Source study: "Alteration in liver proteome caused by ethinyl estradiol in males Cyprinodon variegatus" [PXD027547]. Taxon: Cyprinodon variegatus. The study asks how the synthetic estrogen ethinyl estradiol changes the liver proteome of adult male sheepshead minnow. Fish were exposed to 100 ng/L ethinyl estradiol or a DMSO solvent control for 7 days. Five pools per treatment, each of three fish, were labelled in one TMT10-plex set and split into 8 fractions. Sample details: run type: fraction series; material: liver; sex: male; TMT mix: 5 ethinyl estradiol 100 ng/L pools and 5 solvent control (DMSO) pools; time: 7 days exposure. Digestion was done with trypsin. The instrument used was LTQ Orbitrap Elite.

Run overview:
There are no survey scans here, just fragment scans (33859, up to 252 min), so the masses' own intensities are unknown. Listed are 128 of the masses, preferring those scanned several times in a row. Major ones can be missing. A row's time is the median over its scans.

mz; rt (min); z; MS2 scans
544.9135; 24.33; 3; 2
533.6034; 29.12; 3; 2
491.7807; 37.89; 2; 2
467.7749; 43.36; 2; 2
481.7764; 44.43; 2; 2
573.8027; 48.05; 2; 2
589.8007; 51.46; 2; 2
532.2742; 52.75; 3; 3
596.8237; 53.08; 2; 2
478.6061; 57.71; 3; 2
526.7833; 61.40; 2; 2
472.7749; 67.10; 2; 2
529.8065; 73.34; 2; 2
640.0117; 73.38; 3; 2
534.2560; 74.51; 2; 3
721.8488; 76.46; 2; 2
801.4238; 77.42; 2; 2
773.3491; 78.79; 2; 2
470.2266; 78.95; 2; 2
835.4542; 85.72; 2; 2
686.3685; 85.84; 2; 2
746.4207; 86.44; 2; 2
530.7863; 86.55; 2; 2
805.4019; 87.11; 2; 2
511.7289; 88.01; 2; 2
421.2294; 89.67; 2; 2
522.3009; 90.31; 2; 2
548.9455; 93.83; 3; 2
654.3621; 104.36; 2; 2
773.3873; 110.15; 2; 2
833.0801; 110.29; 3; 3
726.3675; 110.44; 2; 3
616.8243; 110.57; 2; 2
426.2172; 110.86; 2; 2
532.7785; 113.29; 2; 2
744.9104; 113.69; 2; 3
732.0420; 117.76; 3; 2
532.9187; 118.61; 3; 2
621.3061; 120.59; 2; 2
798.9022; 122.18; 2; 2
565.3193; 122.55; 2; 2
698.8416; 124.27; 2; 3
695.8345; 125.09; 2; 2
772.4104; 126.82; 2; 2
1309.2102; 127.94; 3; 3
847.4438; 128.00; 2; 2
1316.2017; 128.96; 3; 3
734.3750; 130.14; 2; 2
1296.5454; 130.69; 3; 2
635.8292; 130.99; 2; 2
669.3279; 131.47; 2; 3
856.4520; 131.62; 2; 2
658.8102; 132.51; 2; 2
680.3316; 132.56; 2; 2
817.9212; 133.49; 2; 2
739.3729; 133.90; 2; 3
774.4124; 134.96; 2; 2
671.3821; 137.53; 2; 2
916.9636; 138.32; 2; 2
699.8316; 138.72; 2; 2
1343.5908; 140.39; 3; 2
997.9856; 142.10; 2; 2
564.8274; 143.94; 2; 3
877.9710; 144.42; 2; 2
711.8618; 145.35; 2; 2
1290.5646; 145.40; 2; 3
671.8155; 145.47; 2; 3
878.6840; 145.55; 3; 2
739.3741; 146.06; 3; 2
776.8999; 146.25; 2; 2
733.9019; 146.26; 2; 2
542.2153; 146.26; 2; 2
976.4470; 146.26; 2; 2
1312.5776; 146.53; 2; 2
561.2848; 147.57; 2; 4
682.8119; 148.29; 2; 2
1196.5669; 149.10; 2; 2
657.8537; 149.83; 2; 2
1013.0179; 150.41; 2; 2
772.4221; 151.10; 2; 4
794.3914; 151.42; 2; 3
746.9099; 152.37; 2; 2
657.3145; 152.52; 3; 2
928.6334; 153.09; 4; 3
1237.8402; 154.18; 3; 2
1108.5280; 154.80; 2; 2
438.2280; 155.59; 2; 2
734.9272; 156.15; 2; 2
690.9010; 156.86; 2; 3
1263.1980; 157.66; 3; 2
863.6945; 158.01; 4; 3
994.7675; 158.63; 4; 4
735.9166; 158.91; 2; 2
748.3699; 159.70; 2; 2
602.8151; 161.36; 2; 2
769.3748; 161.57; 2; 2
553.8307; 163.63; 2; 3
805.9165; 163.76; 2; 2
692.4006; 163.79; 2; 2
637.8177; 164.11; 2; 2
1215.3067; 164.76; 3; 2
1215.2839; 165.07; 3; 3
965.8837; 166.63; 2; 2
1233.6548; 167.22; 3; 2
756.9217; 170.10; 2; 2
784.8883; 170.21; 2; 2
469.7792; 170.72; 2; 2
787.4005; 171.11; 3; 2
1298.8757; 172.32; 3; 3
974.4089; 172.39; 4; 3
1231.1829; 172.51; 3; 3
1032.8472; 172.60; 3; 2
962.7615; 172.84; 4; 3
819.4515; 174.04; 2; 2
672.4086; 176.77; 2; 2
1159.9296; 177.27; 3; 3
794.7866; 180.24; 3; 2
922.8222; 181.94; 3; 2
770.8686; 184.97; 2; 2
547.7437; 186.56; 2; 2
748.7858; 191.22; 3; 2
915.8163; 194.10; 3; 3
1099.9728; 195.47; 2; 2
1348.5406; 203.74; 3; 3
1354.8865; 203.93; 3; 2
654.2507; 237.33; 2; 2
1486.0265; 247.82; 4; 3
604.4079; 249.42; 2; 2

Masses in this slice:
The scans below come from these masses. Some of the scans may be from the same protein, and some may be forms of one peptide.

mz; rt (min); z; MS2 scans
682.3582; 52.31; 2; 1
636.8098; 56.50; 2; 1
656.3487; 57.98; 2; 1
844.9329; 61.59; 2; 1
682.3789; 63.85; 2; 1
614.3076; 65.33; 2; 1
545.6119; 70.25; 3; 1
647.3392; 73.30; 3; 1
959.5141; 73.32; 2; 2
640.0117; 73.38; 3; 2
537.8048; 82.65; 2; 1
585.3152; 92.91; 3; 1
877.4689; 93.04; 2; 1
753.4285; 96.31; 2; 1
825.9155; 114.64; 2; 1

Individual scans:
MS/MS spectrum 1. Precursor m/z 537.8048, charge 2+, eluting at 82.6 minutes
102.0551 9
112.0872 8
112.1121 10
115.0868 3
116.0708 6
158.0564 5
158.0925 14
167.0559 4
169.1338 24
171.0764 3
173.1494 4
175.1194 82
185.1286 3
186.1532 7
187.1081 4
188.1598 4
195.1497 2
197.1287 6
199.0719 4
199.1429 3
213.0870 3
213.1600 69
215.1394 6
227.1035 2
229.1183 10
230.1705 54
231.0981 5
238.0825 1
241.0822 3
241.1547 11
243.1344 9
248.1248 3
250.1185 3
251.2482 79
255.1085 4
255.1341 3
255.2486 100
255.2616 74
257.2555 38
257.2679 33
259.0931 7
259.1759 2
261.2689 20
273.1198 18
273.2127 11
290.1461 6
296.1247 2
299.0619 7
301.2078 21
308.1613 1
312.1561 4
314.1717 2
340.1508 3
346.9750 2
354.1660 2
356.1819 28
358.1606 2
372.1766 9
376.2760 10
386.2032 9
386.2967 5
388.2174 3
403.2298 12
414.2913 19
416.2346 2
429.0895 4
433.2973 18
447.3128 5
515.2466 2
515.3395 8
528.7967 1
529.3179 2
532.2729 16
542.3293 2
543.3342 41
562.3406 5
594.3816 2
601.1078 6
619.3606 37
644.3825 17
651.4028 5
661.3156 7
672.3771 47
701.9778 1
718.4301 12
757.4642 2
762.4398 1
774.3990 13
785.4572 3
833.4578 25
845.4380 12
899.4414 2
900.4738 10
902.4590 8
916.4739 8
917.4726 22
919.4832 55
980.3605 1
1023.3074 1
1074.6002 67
ID: [+229.1629]-ALEELDR, 0.50; [+229.1629]-ALEEIDR, 0.50
Leucine and isoleucine cannot be told apart here.
Protein: Protein kinase C and casein kinase substrate in neurons 3 (A0A3Q2CI88)
Matched peaks for the first candidate:
y1 +R 175.1194
y2 +D 290.1461
y3 +L 403.2298
y4 +E 532.2729
y5 +E 661.3156
y6 +L 774.3990
b1 +[+229.1629]-A 301.2078
b2 +L 414.2913
b3 +E 543.3342
b4 +E 672.3771
b5 +L 785.4572
y1-17 158.0925
y2-17 273.1198
y3-17 386.2032
y4-17 515.2466
a1 273.2127
a2 386.2967
a3 515.3395
a4 644.3825
a5 757.4642
prec-18^2+ 528.7967
prec 1074.6002
int. ELD-18 340.1508
int. LEE-18 354.1660
int. ELD 358.1606
int. LEE 372.1766
imm(E) 102.0551
imm(R-17) 112.0872
intact tag 230.1705

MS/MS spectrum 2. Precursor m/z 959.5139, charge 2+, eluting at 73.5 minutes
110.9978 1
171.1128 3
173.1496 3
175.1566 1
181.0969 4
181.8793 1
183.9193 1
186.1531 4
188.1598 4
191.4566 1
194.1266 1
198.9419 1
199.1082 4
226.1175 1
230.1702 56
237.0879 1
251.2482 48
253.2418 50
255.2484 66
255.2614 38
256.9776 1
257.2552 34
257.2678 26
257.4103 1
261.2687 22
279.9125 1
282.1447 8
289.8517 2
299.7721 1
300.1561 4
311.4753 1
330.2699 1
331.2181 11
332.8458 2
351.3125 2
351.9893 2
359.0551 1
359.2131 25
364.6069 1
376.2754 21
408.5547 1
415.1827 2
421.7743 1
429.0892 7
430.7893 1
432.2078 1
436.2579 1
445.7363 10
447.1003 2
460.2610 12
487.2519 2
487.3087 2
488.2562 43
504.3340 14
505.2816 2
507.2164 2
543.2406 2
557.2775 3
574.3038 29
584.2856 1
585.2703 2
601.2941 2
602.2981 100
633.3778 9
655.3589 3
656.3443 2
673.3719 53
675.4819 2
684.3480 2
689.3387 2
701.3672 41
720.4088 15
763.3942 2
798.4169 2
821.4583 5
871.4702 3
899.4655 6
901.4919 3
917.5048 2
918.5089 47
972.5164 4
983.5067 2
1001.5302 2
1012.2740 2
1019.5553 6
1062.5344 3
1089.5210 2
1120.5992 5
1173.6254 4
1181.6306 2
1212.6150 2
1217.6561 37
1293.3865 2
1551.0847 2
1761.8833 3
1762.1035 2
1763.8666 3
ID: [+229.1629]-EENVPTTPTSEQK[+229.1629], 0.99
Protein: DNA-(apurinic or apyrimidinic site) lyase (A0A3Q2DY75)
Matched peaks:
y1 +K[+229.1629] 376.2754
y2 +Q 504.3340
y3 +E 633.3778
y4 +S 720.4088
y5 +T 821.4583
y6 +P 918.5089
y7 +T 1019.5553
y8 +T 1120.5992
y9 +P 1217.6561
b1 +[+229.1629]-E 359.2131
b2 +E 488.2562
b3 +N 602.2981
b4 +V 701.3672
b5 +P 798.4169
b6 +T 899.4655
y2-17 487.3087
b3-18 584.2856
b3-17 585.2703
a1 331.2181
a2 460.2610
a3 574.3038
a4 673.3719
a6 871.4702
int. PT-28 171.1128
int. PT-18 181.0969
int. PT 199.1082
int. PTT-18 282.1447
int. PTT 300.1561
int. PTSE 415.1827
int. PTSEQ 543.2406
intact tag 230.1702

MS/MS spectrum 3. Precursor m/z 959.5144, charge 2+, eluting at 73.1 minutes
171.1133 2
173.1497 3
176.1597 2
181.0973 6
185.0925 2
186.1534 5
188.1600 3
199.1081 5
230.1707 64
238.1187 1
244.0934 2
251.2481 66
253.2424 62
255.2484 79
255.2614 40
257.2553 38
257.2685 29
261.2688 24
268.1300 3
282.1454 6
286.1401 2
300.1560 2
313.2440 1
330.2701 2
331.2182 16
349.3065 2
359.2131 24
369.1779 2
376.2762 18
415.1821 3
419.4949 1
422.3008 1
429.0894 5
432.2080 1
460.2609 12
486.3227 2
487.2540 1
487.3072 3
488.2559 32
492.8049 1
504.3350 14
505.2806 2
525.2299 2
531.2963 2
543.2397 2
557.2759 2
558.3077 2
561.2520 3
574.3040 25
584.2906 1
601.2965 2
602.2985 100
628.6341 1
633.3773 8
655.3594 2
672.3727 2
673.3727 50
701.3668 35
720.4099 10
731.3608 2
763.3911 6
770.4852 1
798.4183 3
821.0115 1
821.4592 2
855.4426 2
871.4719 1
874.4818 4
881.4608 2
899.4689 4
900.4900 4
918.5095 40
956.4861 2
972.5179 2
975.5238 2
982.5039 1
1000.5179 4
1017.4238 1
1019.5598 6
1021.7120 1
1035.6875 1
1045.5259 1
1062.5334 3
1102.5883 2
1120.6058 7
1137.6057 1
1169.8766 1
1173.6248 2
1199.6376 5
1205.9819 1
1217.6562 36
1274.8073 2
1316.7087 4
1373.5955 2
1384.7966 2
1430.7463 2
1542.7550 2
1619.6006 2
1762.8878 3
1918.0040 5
The same precursor as scan 2 and at about the same time. The peaks in common include that scan's y2, y3, y4, y5, y6, y7, y8 and y9.
ID: [+229.1629]-EENVPTTPTSEQK[+229.1629], 0.99
Protein: DNA-(apurinic or apyrimidinic site) lyase (A0A3Q2DY75)
Matched peaks:
y1 +K[+229.1629] 376.2762
y2 +Q 504.3350
y3 +E 633.3773
y4 +S 720.4099
y5 +T 821.4592
y6 +P 918.5095
y7 +T 1019.5598
y8 +T 1120.6058
y9 +P 1217.6562
b1 +[+229.1629]-E 359.2131
b2 +E 488.2559
b3 +N 602.2985
b4 +V 701.3668
b5 +P 798.4183
b6 +T 899.4689
b7 +T 1000.5179
b12 1542.7550
y2-18 486.3227
y2-17 487.3072
y8-18 1102.5883
y9-18 1199.6376
b3-18 584.2906
b6-18 881.4608
b7-18 982.5039
a1 331.2182
a2 460.2609
a3 574.3040
a4 673.3727
a6 871.4719
a7 972.5179
int. PT-28 171.1133
int. PT-18 181.0973
int. PT 199.1081
int. EN 244.0934
int. PTS-18 268.1300
int. PTT-18 282.1454
int. PTS 286.1401
int. PTT 300.1560
int. PTSE 415.1821
int. PTSEQ 543.2397
intact tag 230.1707

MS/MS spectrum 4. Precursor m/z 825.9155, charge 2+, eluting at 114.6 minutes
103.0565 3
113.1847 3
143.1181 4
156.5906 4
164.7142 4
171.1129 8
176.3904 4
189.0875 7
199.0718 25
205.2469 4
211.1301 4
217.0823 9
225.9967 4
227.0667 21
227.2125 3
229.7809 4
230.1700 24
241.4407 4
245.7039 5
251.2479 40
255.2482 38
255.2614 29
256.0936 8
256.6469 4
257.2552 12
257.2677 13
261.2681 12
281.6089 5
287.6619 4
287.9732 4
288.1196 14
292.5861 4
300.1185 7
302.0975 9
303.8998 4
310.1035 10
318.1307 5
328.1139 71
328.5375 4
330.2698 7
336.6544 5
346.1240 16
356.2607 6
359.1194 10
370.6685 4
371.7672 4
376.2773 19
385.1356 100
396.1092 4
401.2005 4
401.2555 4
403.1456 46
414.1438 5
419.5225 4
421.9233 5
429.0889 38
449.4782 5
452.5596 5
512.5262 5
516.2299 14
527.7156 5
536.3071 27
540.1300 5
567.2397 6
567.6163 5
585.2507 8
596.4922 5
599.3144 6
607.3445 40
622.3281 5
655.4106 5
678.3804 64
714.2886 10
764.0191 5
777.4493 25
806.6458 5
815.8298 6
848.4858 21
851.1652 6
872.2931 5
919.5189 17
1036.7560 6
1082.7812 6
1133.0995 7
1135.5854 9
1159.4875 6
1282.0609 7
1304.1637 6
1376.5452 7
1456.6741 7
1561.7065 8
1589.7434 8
ID: [+42.0106]-SDTGLSEAAVAAC[+57.0215]K[+229.1629], 0.99
Protein: Lactoylglutathione lyase (A0A3Q2CG04)
Matched peaks:
y1 +K[+229.1629] 376.2773
y2 +C[+57.0215] 536.3071
y3 +A 607.3445
y4 +A 678.3804
y5 +V 777.4493
y6 +A 848.4858
y7 +A 919.5189
b3 +[+42.0106]-SDT 346.1240
b4 +G 403.1456
b5 +L 516.2299
b2-18 227.0667
b3-18 328.1139
b4-18 385.1356
b6-18 585.2507
b7-18 714.2886
a2 217.0823
a3 318.1307
int. GL-28 143.1181
int. GL 171.1129
int. SEA 288.1196
int. LSEA 401.2005
intact tag 230.1700

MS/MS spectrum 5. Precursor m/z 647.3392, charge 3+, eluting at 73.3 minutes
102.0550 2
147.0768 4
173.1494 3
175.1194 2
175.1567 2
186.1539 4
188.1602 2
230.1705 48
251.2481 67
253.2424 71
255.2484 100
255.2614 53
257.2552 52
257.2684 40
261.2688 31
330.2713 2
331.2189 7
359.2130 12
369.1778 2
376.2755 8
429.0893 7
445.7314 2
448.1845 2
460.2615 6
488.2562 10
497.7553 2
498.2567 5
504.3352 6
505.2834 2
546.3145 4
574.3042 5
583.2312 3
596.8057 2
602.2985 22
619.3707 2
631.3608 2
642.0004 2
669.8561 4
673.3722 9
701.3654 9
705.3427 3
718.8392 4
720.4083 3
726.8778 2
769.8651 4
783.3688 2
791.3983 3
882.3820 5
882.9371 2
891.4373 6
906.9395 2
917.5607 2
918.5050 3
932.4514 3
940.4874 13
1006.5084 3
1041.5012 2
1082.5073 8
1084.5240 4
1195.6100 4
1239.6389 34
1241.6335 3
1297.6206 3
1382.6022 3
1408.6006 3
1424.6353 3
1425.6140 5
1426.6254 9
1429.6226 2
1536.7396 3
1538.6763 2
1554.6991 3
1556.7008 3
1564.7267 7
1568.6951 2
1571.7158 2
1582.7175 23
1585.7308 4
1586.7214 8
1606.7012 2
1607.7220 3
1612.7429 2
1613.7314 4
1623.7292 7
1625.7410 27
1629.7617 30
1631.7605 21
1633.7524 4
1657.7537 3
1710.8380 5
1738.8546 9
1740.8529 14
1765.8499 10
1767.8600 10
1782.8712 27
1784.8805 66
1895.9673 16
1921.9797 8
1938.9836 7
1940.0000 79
ID: [+229.1629]-EENVPTTPTSEQK[+229.1629], carrying a sodium ion in place of a proton (+21.982 Da) at an undetermined site, 0.40
Protein: DNA-(apurinic or apyrimidinic site) lyase (A0A3Q2DY75), if the peptide is right
Matched peaks:
y1 +K[+229.1629] 376.2755
y2 +Q 504.3352
y6 940.4874
y9 +PTT 1239.6389
y10^2+ +V 669.8561
y11^2+ +N 726.8778
y12^2+ +E 791.3983
b1 +[+229.1629]-E 359.2130
b2 +E 488.2562
b3 +N 602.2985
b4 +V 701.3654
b12 1564.7267
a1 331.2189
a2 460.2615
a3 574.3042
a4 673.3722
a12 1536.7396
prec 1940.0000
imm(E) 102.0550
intact tag 230.1705

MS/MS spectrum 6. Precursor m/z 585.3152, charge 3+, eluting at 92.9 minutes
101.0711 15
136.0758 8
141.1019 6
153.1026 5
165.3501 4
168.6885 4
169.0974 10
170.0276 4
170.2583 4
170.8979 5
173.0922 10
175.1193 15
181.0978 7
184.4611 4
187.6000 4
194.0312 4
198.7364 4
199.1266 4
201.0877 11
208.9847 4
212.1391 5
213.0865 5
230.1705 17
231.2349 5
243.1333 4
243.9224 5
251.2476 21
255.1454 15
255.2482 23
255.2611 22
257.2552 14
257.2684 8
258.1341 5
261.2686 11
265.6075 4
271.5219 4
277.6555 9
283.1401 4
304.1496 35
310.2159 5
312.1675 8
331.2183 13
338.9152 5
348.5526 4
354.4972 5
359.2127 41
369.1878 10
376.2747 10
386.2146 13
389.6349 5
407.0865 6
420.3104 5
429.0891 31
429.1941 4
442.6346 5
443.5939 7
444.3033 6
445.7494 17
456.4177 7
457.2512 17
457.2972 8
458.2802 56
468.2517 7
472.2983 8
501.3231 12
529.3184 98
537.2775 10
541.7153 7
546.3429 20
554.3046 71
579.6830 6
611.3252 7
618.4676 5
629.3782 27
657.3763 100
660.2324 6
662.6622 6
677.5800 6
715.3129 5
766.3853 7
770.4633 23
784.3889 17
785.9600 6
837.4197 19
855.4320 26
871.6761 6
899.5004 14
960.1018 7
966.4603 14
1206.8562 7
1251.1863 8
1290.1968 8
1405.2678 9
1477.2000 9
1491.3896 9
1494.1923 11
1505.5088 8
ID: [+229.1629]-EVAQLEAETPAGGPR, 0.99
Protein: NADH dehydrogenase [ubiquinone] 1 beta subcomplex subunit 9 (A0A3Q2C9K6)
Matched peaks:
y1 +R 175.1193
y4 +GGP 386.2146
y5 +A 457.2512
y6 +P 554.3046
y6^2+ 277.6555
y8 +ET 784.3889
y9 +A 855.4320
b1 +[+229.1629]-E 359.2127
b2 +V 458.2802
b3 +A 529.3184
b4 +Q 657.3763
b5 +L 770.4633
b6 +E 899.5004
y2-17 255.1454
y3-17 312.1675
y4-17 369.1878
y6-17 537.2775
y8-18 766.3853
y9-18 837.4197
y10-18 966.4603
a1 331.2183
a3 501.3231
a4 629.3782
int. PA-28 141.1019
int. PA 169.0974
int. EA-28 173.0922
int. EA 201.0877
int. LE 243.1333
int. PAGG 283.1401
imm(Q) 101.0711
intact tag 230.1705

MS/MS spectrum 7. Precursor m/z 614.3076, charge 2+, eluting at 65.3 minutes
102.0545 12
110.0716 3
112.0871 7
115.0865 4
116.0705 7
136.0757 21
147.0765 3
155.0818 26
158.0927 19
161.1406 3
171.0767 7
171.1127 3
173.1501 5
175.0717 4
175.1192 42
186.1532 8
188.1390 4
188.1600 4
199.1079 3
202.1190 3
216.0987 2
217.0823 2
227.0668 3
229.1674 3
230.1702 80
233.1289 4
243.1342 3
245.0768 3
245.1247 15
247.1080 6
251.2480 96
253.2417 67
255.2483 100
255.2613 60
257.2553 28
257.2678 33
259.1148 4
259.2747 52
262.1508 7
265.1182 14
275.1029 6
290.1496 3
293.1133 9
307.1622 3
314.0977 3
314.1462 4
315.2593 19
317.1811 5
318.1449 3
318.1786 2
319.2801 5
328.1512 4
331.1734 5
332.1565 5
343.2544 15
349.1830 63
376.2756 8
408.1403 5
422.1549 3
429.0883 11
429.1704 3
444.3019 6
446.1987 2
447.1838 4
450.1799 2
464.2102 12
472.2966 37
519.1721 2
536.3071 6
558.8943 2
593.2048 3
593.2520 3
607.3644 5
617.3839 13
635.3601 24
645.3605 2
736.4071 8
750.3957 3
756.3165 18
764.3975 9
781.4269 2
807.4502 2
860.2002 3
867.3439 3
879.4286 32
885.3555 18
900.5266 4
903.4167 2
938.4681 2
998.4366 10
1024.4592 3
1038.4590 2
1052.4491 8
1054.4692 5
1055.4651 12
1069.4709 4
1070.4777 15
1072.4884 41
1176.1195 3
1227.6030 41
ID: [+229.1629]-IEYEDSSR, 0.99
Protein: Guanine nucleotide-binding protein G(i) subunit alpha-2 (A0A3Q2DNJ8)
Matched peaks:
y1 +R 175.1192
y2 +S 262.1508
y3 +S 349.1830
y4 +D 464.2102
y5 +E 593.2520
y6 +Y 756.3165
y7 +E 885.3555
b1 +[+229.1629]-I 343.2544
b2 +E 472.2966
b3 +Y 635.3601
b4 +E 764.3975
b5 +D 879.4286
y1-17 158.0927
y2-17 245.1247
y3-18 331.1734
y3-17 332.1565
y4-18 446.1987
y4-17 447.1838
y7-18 867.3439
a1 315.2593
a2 444.3019
a3 607.3644
a4 736.4071
prec 1227.6030
int. YED 408.1403
int. EYE 422.1549
imm(E) 102.0545
imm(R-17) 112.0871
imm(Y) 136.0757
intact tag 230.1702

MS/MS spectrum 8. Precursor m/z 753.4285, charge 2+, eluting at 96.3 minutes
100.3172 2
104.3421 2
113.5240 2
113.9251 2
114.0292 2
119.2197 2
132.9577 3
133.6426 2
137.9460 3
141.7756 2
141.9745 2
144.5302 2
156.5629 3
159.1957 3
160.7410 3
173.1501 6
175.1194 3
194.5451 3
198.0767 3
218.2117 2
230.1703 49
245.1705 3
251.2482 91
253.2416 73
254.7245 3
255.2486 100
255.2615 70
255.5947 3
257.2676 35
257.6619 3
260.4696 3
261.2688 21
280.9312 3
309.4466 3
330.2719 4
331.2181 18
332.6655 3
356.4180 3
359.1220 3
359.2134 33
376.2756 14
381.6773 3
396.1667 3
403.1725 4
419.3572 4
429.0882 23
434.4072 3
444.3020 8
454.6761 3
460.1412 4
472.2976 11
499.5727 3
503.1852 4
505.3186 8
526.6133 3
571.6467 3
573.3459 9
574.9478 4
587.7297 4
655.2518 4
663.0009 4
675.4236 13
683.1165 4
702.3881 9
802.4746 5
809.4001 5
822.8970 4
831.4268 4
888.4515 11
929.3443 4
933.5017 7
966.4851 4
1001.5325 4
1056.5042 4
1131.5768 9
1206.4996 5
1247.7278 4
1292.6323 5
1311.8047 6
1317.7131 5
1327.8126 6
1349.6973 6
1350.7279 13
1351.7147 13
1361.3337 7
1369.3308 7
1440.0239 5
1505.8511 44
ID: [+229.1629]-ELTEEGLEK[+229.1629], 0.99
Protein: Dehydrogenase/reductase (SDR family) member 12 (A0A3Q2DHC0)
Matched peaks:
y1 +K[+229.1629] 376.2756
y2 +E 505.3186
y4 +GL 675.4236
y6 +EE 933.5017
b1 +[+229.1629]-E 359.2134
b2 +L 472.2976
b3 +T 573.3459
b4 +E 702.3881
b5 +E 831.4268
b6 +G 888.4515
b7 +L 1001.5325
a1 331.2181
a2 444.3020
prec 1505.8511
intact tag 230.1703

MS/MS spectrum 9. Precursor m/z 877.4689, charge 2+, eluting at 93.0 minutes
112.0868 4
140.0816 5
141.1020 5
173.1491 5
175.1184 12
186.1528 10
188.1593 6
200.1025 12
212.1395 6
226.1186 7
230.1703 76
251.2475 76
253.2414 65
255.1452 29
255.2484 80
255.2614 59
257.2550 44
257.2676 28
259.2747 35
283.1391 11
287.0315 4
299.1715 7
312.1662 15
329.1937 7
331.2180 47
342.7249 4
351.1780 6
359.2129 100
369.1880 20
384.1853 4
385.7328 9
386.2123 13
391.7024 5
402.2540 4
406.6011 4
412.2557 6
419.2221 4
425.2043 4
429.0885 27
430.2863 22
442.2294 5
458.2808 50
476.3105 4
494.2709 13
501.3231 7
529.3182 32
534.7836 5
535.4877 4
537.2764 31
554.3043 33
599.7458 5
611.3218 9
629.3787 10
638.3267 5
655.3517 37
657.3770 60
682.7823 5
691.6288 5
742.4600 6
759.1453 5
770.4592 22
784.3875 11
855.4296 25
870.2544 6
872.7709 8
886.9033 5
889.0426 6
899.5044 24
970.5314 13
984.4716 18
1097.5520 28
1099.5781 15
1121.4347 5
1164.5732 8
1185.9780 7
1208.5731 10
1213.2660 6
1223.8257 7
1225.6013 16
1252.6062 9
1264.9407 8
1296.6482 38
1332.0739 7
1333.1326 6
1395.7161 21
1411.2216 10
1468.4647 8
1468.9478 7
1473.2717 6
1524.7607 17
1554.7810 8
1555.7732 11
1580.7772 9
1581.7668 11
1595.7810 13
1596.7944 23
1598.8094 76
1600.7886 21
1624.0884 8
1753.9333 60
Same neutral mass as scan 6, in a different charge state and at about the same time. Shared peaks include scan 6's b4, b5, b6, y1, y4, y6, y8 and y9.
ID: [+229.1629]-EVAQLEAETPAGGPR, 0.99
Protein: NADH dehydrogenase [ubiquinone] 1 beta subcomplex subunit 9 (A0A3Q2C9K6)
Matched peaks:
y1 +R 175.1184
y3 +GP 329.1937
y4 +G 386.2123
y6 +PA 554.3043
y7 +T 655.3517
y8 +E 784.3875
y9 +A 855.4296
y10 +E 984.4716
y11 +L 1097.5520
y12 +Q 1225.6013
y13 +A 1296.6482
y14 +V 1395.7161
b1 +[+229.1629]-E 359.2129
b2 +V 458.2808
b3 +A 529.3182
b4 +Q 657.3770
b5 +L 770.4592
b6 +E 899.5044
b7 +A 970.5314
b8 +E 1099.5781
y2-17 255.1452
y3-17 312.1662
y4-17 369.1880
y6-17 537.2764
y7-17 638.3267
y8-17^2+ 384.1853
y12-17 1208.5731
a1 331.2180
a2 430.2863
a3 501.3231
a4 629.3787
a5 742.4600
prec 1753.9333
int. AQ 200.1025
int. PAG 226.1186
int. PAGG 283.1391
int. VAQ 299.1715
int. VAQL 412.2557
int. AQLE 442.2294
imm(R-17) 112.0868
intact tag 230.1703

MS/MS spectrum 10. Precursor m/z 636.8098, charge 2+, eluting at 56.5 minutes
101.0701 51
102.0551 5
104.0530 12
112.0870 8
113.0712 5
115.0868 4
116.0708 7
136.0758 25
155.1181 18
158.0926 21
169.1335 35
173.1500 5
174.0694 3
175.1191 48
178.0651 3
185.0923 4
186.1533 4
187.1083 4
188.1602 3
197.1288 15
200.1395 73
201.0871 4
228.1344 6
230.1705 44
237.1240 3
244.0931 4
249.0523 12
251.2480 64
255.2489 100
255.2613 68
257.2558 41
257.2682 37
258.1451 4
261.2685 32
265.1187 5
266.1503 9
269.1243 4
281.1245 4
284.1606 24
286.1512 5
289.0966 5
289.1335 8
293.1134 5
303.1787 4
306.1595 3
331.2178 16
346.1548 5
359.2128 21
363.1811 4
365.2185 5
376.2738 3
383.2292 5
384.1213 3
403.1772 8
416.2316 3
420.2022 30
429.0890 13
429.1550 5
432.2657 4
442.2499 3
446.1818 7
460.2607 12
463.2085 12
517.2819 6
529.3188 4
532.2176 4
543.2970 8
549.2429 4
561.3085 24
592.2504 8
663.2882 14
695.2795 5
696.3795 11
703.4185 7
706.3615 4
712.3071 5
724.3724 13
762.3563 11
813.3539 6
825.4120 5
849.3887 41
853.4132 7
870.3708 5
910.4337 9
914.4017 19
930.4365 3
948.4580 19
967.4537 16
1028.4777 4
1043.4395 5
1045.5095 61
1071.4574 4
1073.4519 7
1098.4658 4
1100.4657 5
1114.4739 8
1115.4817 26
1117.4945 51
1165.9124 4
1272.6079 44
ID: [+229.1629]-ETTYEGGMR, 0.99
Protein: N-acetylgalactosamine-6-sulfatase (A0A3Q2E864)
Matched peaks:
y1 +R 175.1191
y2 +M 306.1595
y3 +G 363.1811
y4 +G 420.2022
y5 +E 549.2429
y6 +Y 712.3071
y7 +T 813.3539
y8 +T 914.4017
b1 +[+229.1629]-E 359.2128
b2 +T 460.2607
b3 +T 561.3085
b4 +Y 724.3724
b5 +E 853.4132
b6 +G 910.4337
b7 +G 967.4537
y1-17 158.0926
y2-17 289.1335
y3-17 346.1548
y4-17 403.1772
y5-17 532.2176
y6-17 695.2795
b2-18 442.2499
b3-18 543.2970
b4-18 706.3615
a1 331.2178
a2 432.2657
a4 696.3795
prec 1272.6079
int. EGG 244.0931
imm(E) 102.0551
imm(M) 104.0530
imm(R-17) 112.0870
imm(Y) 136.0758
intact tag 230.1705

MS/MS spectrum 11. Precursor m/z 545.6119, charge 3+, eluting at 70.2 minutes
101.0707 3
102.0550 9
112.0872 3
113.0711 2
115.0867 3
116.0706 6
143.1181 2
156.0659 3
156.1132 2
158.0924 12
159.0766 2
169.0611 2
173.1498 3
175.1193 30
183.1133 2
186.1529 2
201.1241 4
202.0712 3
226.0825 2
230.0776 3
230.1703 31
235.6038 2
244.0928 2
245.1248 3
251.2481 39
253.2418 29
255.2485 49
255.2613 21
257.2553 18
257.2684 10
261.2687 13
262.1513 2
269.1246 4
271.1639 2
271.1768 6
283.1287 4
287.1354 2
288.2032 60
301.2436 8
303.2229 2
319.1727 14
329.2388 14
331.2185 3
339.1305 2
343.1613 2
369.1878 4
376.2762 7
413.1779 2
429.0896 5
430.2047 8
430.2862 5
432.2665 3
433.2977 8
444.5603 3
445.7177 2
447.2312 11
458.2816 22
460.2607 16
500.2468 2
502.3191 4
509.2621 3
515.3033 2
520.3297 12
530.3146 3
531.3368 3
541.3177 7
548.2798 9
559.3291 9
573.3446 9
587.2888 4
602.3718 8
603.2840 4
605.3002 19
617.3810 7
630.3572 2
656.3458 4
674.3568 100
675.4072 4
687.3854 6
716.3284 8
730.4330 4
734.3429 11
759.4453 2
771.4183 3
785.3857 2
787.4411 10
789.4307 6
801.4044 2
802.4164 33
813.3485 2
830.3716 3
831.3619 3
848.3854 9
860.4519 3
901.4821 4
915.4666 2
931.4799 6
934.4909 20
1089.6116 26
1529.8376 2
ID: unassigned

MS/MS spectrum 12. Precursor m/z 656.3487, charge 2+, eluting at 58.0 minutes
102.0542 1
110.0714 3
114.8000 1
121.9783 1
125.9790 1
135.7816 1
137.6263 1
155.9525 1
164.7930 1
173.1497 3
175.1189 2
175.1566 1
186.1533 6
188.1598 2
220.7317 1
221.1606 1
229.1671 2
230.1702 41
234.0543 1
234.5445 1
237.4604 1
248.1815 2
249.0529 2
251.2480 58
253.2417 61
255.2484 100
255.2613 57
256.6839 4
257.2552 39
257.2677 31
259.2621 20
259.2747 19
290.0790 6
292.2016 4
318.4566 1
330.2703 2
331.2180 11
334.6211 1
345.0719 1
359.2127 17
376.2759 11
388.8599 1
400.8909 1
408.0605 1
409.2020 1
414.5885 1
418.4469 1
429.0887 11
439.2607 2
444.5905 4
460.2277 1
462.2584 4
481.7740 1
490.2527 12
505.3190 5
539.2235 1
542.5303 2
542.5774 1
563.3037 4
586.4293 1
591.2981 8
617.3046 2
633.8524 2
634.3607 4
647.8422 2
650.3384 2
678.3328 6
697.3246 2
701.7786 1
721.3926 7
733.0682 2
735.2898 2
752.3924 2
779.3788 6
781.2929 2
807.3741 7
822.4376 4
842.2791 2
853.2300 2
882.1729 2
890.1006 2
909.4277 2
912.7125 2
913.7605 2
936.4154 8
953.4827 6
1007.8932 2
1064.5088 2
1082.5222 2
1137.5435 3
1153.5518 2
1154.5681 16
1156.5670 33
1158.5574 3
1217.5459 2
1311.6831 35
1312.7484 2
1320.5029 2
ID: [+229.1629]-EMTSEEK[+229.1629], 0.85
Protein: DNA topoisomerase I (A0A3Q2C6M7)
Matched peaks:
y1 +K[+229.1629] 376.2759
y2 +E 505.3190
y3 +E 634.3607
y4 +S 721.3926
y5 +T 822.4376
y6 +M 953.4827
b1 +[+229.1629]-E 359.2127
b2 +M 490.2527
b3 +T 591.2981
b4 +S 678.3328
b5 +E 807.3741
b6 +E 936.4154
a1 331.2180
a2 462.2584
a3 563.3037
a4 650.3384
a5 779.3788
prec 1311.6831
imm(E) 102.0542
intact tag 230.1702

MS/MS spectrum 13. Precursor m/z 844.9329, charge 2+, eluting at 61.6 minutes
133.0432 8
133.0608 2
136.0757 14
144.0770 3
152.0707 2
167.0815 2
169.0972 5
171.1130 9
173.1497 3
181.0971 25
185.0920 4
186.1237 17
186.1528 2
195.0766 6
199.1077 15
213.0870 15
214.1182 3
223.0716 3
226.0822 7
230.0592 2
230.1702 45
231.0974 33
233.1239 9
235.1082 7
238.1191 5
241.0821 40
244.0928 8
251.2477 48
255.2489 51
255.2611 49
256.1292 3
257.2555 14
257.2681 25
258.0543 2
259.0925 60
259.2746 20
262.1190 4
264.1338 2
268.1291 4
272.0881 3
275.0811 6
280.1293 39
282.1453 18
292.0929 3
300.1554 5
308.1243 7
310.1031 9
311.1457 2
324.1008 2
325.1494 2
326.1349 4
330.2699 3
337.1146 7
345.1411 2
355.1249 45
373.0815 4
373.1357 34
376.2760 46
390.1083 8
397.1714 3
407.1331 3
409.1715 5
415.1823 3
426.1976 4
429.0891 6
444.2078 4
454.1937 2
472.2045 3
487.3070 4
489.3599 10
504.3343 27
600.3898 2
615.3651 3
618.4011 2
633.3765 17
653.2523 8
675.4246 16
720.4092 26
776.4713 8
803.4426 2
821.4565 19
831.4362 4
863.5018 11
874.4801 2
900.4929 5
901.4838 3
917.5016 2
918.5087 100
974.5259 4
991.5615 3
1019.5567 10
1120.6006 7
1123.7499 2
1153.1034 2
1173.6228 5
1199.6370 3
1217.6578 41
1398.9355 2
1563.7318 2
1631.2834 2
Against scan 2, the neutral mass is about 229.16 Da lighter. Recurring here: that scan's y2, y3, y4, y5, y6, y7, y8 and y9. Moved by the same mass: scan 2's b2 to 259.0925, b3 to 373.1357, b4 to 472.2045.
ID: EENVPTTPTSEQK[+229.1629], 0.99
Protein: DNA-(apurinic or apyrimidinic site) lyase (A0A3Q2DY75)
Matched peaks:
y1 +K[+229.1629] 376.2760
y2 +Q 504.3343
y3 +E 633.3765
y4 +S 720.4092
y5 +T 821.4565
y6 +P 918.5087
y7 +T 1019.5567
y8 +T 1120.6006
y9 +P 1217.6578
b2 +EE 259.0925
b3 +N 373.1357
b4 +V 472.2045
y2-17 487.3070
y3-18 615.3651
y5-18 803.4426
y6-18 900.4929
y6-17 901.4838
y9-18 1199.6370
b2-18 241.0821
b3-18 355.1249
b4-18 454.1937
a2 231.0974
a3 345.1411
a4 444.2078
int. PT-28 171.1130
int. PT-18 181.0971
int. NV-28 186.1237
int. PT 199.1077
int. NV 214.1182
int. EN-18 226.0822
int. EN 244.0928
int. PTT-18 282.1453
int. PTT 300.1554
int. PTSE 415.1823
intact tag 230.1702

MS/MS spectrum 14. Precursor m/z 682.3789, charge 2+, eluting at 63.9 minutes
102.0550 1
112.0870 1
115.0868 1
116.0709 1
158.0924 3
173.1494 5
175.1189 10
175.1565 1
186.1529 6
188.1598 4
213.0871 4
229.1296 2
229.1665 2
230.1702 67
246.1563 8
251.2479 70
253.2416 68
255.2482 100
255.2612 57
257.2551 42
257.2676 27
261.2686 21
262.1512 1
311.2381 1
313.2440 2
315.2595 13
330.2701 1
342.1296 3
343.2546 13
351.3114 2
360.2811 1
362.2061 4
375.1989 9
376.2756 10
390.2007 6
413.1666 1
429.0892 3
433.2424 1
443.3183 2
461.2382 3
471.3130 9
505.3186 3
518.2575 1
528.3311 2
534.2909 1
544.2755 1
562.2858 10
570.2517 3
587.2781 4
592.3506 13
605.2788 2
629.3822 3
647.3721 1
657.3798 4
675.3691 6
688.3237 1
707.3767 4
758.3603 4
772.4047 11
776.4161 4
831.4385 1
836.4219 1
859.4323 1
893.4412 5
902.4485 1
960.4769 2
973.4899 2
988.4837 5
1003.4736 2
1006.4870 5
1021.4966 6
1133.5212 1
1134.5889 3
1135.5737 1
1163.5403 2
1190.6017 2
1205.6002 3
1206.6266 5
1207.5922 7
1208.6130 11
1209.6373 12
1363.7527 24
ID: [+229.1629]-LQGEDSEK[+229.1629], 0.90
Protein: Protein kinase C and casein kinase substrate in neurons 3 (A0A3Q2CI88)
Matched peaks:
y1 +K[+229.1629] 376.2756
y2 +E 505.3186
y3 +S 592.3506
y4 +D 707.3767
y5 +E 836.4219
y6 +G 893.4412
y7 +Q 1021.4966
b1 +[+229.1629]-L 343.2546
b2 +Q 471.3130
b3 +G 528.3311
b4 +E 657.3798
b5 +D 772.4047
b6 +S 859.4323
b7 +E 988.4837
a1 315.2595
a2 443.3183
a4 629.3822
a6 831.4385
prec 1363.7527
imm(E) 102.0550
intact tag 230.1702
Apparently also in the isolation window: [+229.1629]-C[+57.0215]ATITPDEAR/2 at m/z 681.85, with y1 175.1189, y2 246.1563, y3 375.1989, b2 461.2382, b3 562.2858, y5 587.2781, b4 675.3691, y6 688.3237, b5 776.4161, y9 973.4899

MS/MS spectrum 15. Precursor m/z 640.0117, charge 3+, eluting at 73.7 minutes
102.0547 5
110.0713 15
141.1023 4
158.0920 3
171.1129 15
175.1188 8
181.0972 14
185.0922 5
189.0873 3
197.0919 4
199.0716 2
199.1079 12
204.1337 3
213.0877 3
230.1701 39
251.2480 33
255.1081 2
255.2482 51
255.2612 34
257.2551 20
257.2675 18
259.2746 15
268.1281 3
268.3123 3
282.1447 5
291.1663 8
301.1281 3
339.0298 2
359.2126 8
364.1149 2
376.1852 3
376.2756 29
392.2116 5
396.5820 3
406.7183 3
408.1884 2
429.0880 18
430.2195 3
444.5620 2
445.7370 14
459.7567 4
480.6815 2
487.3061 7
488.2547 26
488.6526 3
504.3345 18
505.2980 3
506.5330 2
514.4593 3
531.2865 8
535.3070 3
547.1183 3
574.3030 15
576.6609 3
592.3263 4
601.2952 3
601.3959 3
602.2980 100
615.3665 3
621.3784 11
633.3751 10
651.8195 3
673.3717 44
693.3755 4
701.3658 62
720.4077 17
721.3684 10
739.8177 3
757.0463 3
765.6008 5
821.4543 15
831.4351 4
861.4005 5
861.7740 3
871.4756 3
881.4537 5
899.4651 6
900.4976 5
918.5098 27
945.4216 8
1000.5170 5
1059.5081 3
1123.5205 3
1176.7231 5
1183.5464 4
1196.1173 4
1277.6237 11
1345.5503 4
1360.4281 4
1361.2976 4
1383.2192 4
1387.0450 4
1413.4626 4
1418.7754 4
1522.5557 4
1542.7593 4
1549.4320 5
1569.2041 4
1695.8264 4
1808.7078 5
Same neutral mass as scan 2, at another charge and at about the same time. Shared peaks include scan 2's b4, b6, y1, y2, y3, y4, y5 and y6.
ID: [+229.1629]-EENVPTTPTSEQK[+229.1629], 0.99
Protein: DNA-(apurinic or apyrimidinic site) lyase (A0A3Q2DY75)
Matched peaks:
y1 +K[+229.1629] 376.2756
y2 +Q 504.3345
y3 +E 633.3751
y4 +S 720.4077
y5 +T 821.4543
y6 +P 918.5098
y6^2+ 459.7567
b1 +[+229.1629]-E 359.2126
b2 +E 488.2547
b3 +N 602.2980
b4 +V 701.3658
b6 +PT 899.4651
b7 +T 1000.5170
b12 1542.7593
y2-17 487.3061
y3-18 615.3665
y6-18 900.4976
b6-18 881.4537
a3 574.3030
a4 673.3717
a6 871.4756
imm(E) 102.0547
intact tag 230.1701

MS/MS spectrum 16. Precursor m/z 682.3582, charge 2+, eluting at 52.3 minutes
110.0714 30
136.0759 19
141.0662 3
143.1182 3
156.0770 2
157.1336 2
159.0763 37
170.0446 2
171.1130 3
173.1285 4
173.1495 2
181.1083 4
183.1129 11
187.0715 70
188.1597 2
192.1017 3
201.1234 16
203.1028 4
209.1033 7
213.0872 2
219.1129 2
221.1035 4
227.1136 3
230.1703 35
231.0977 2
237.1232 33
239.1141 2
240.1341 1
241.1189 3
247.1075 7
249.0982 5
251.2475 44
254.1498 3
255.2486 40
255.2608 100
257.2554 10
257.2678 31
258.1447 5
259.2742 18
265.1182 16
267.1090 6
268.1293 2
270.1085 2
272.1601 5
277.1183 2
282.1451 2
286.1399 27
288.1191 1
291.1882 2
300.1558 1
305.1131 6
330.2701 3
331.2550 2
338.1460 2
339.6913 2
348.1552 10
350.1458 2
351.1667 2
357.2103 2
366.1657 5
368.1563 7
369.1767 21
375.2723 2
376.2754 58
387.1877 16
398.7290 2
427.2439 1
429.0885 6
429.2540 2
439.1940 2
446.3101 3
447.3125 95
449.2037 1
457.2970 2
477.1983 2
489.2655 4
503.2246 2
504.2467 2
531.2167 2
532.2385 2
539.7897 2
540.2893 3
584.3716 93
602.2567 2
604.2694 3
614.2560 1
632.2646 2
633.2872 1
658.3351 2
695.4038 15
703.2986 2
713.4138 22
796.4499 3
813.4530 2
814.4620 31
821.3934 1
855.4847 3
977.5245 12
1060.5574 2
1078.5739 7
ID: DAVTYTEHAK[+229.1629], 0.99
Protein: Histone H4 (A0A3Q2CYS5)
Matched peaks:
y1 +K[+229.1629] 376.2754
y2 +A 447.3125
y3 +H 584.3716
y4 +E 713.4138
y5 +T 814.4620
y6 +Y 977.5245
y6^2+ 489.2655
y7 +T 1078.5739
y7^2+ 539.7897
b2 +DA 187.0715
b3 +V 286.1399
b4 +T 387.1877
y4-18 695.4038
y5-18 796.4499
y5-18^2+ 398.7290
y7-18 1060.5574
b3-18 268.1293
b4-18 369.1767
b5-18 532.2385
b6-18 633.2872
a2 159.0763
a3 258.1447
int. AV-28 143.1182
int. AV 171.1130
int. VT-28 173.1285
int. HA-28 181.1083
int. VT-18 183.1129
int. VT 201.1234
int. TE-28 203.1028
int. HA 209.1033
int. TE-18 213.0872
int. TE 231.0977
int. TY-28 237.1232
int. EH-28 239.1141
int. TY-18 247.1075
int. EH-18 249.0982
int. AVT-18 254.1498
int. TY 265.1182
int. EH 267.1090
int. AVT 272.1601
int. EHA 338.1460
int. TYT-18 348.1552
int. TEH-18 350.1458
int. TYT 366.1657
int. TEH 368.1563
int. TEHA 439.1940
int. YTEH 531.2167
imm(H) 110.0714
imm(Y) 136.0759
intact tag 230.1703

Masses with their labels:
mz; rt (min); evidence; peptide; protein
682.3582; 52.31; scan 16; DAVTYTEHAK[+229.1629]; Histone H4 (A0A3Q2CYS5)
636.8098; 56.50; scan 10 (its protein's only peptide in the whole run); [+229.1629]-ETTYEGGMR; N-acetylgalactosamine-6-sulfatase (A0A3Q2E864) (rests on one peptide)
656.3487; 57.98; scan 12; [+229.1629]-EMTSEEK[+229.1629]; DNA topoisomerase I (A0A3Q2C6M7)
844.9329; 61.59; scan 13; EENVPTTPTSEQK[+229.1629]; DNA-(apurinic or apyrimidinic site) lyase (A0A3Q2DY75)
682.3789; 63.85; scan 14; [+229.1629]-LQGEDSEK[+229.1629]; Protein kinase C and casein kinase substrate in neurons 3 (A0A3Q2CI88)
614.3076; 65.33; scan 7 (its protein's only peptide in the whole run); [+229.1629]-IEYEDSSR; Guanine nucleotide-binding protein G(i) subunit alpha-2 (A0A3Q2DNJ8) (rests on one peptide)
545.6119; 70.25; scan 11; unassigned; -
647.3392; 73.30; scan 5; [+229.1629]-EENVPTTPTSEQK[+229.1629] and a sodium ion in place of a proton (+21.982 Da), position not fixed by the fragments (only a guess); DNA-(apurinic or apyrimidinic site) lyase (A0A3Q2DY75), if the peptide is right
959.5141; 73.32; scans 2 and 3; [+229.1629]-EENVPTTPTSEQK[+229.1629]; DNA-(apurinic or apyrimidinic site) lyase (A0A3Q2DY75)
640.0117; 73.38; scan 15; [+229.1629]-EENVPTTPTSEQK[+229.1629]; DNA-(apurinic or apyrimidinic site) lyase (A0A3Q2DY75)
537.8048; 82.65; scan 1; [+229.1629]-ALEELDR (I or L uncertain); Protein kinase C and casein kinase substrate in neurons 3 (A0A3Q2CI88)
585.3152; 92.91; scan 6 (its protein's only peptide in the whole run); [+229.1629]-EVAQLEAETPAGGPR; NADH dehydrogenase [ubiquinone] 1 beta subcomplex subunit 9 (A0A3Q2C9K6) (rests on one peptide)
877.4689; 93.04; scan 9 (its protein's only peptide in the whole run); [+229.1629]-EVAQLEAETPAGGPR; NADH dehydrogenase [ubiquinone] 1 beta subcomplex subunit 9 (A0A3Q2C9K6) (rests on one peptide)
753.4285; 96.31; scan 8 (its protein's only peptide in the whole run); [+229.1629]-ELTEEGLEK[+229.1629]; Dehydrogenase/reductase (SDR family) member 12 (A0A3Q2DHC0) (rests on one peptide)
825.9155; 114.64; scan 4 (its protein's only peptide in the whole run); [+42.0106]-SDTGLSEAAVAAC[+57.0215]K[+229.1629]; Lactoylglutathione lyase (A0A3Q2CG04) (rests on one peptide)

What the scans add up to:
- Scans 1 and 14: 2 peptides of Protein kinase C and casein kinase substrate in neurons 3 (A0A3Q2CI88). These scans cover residues 102-109 and 209-215 of its 444 residues.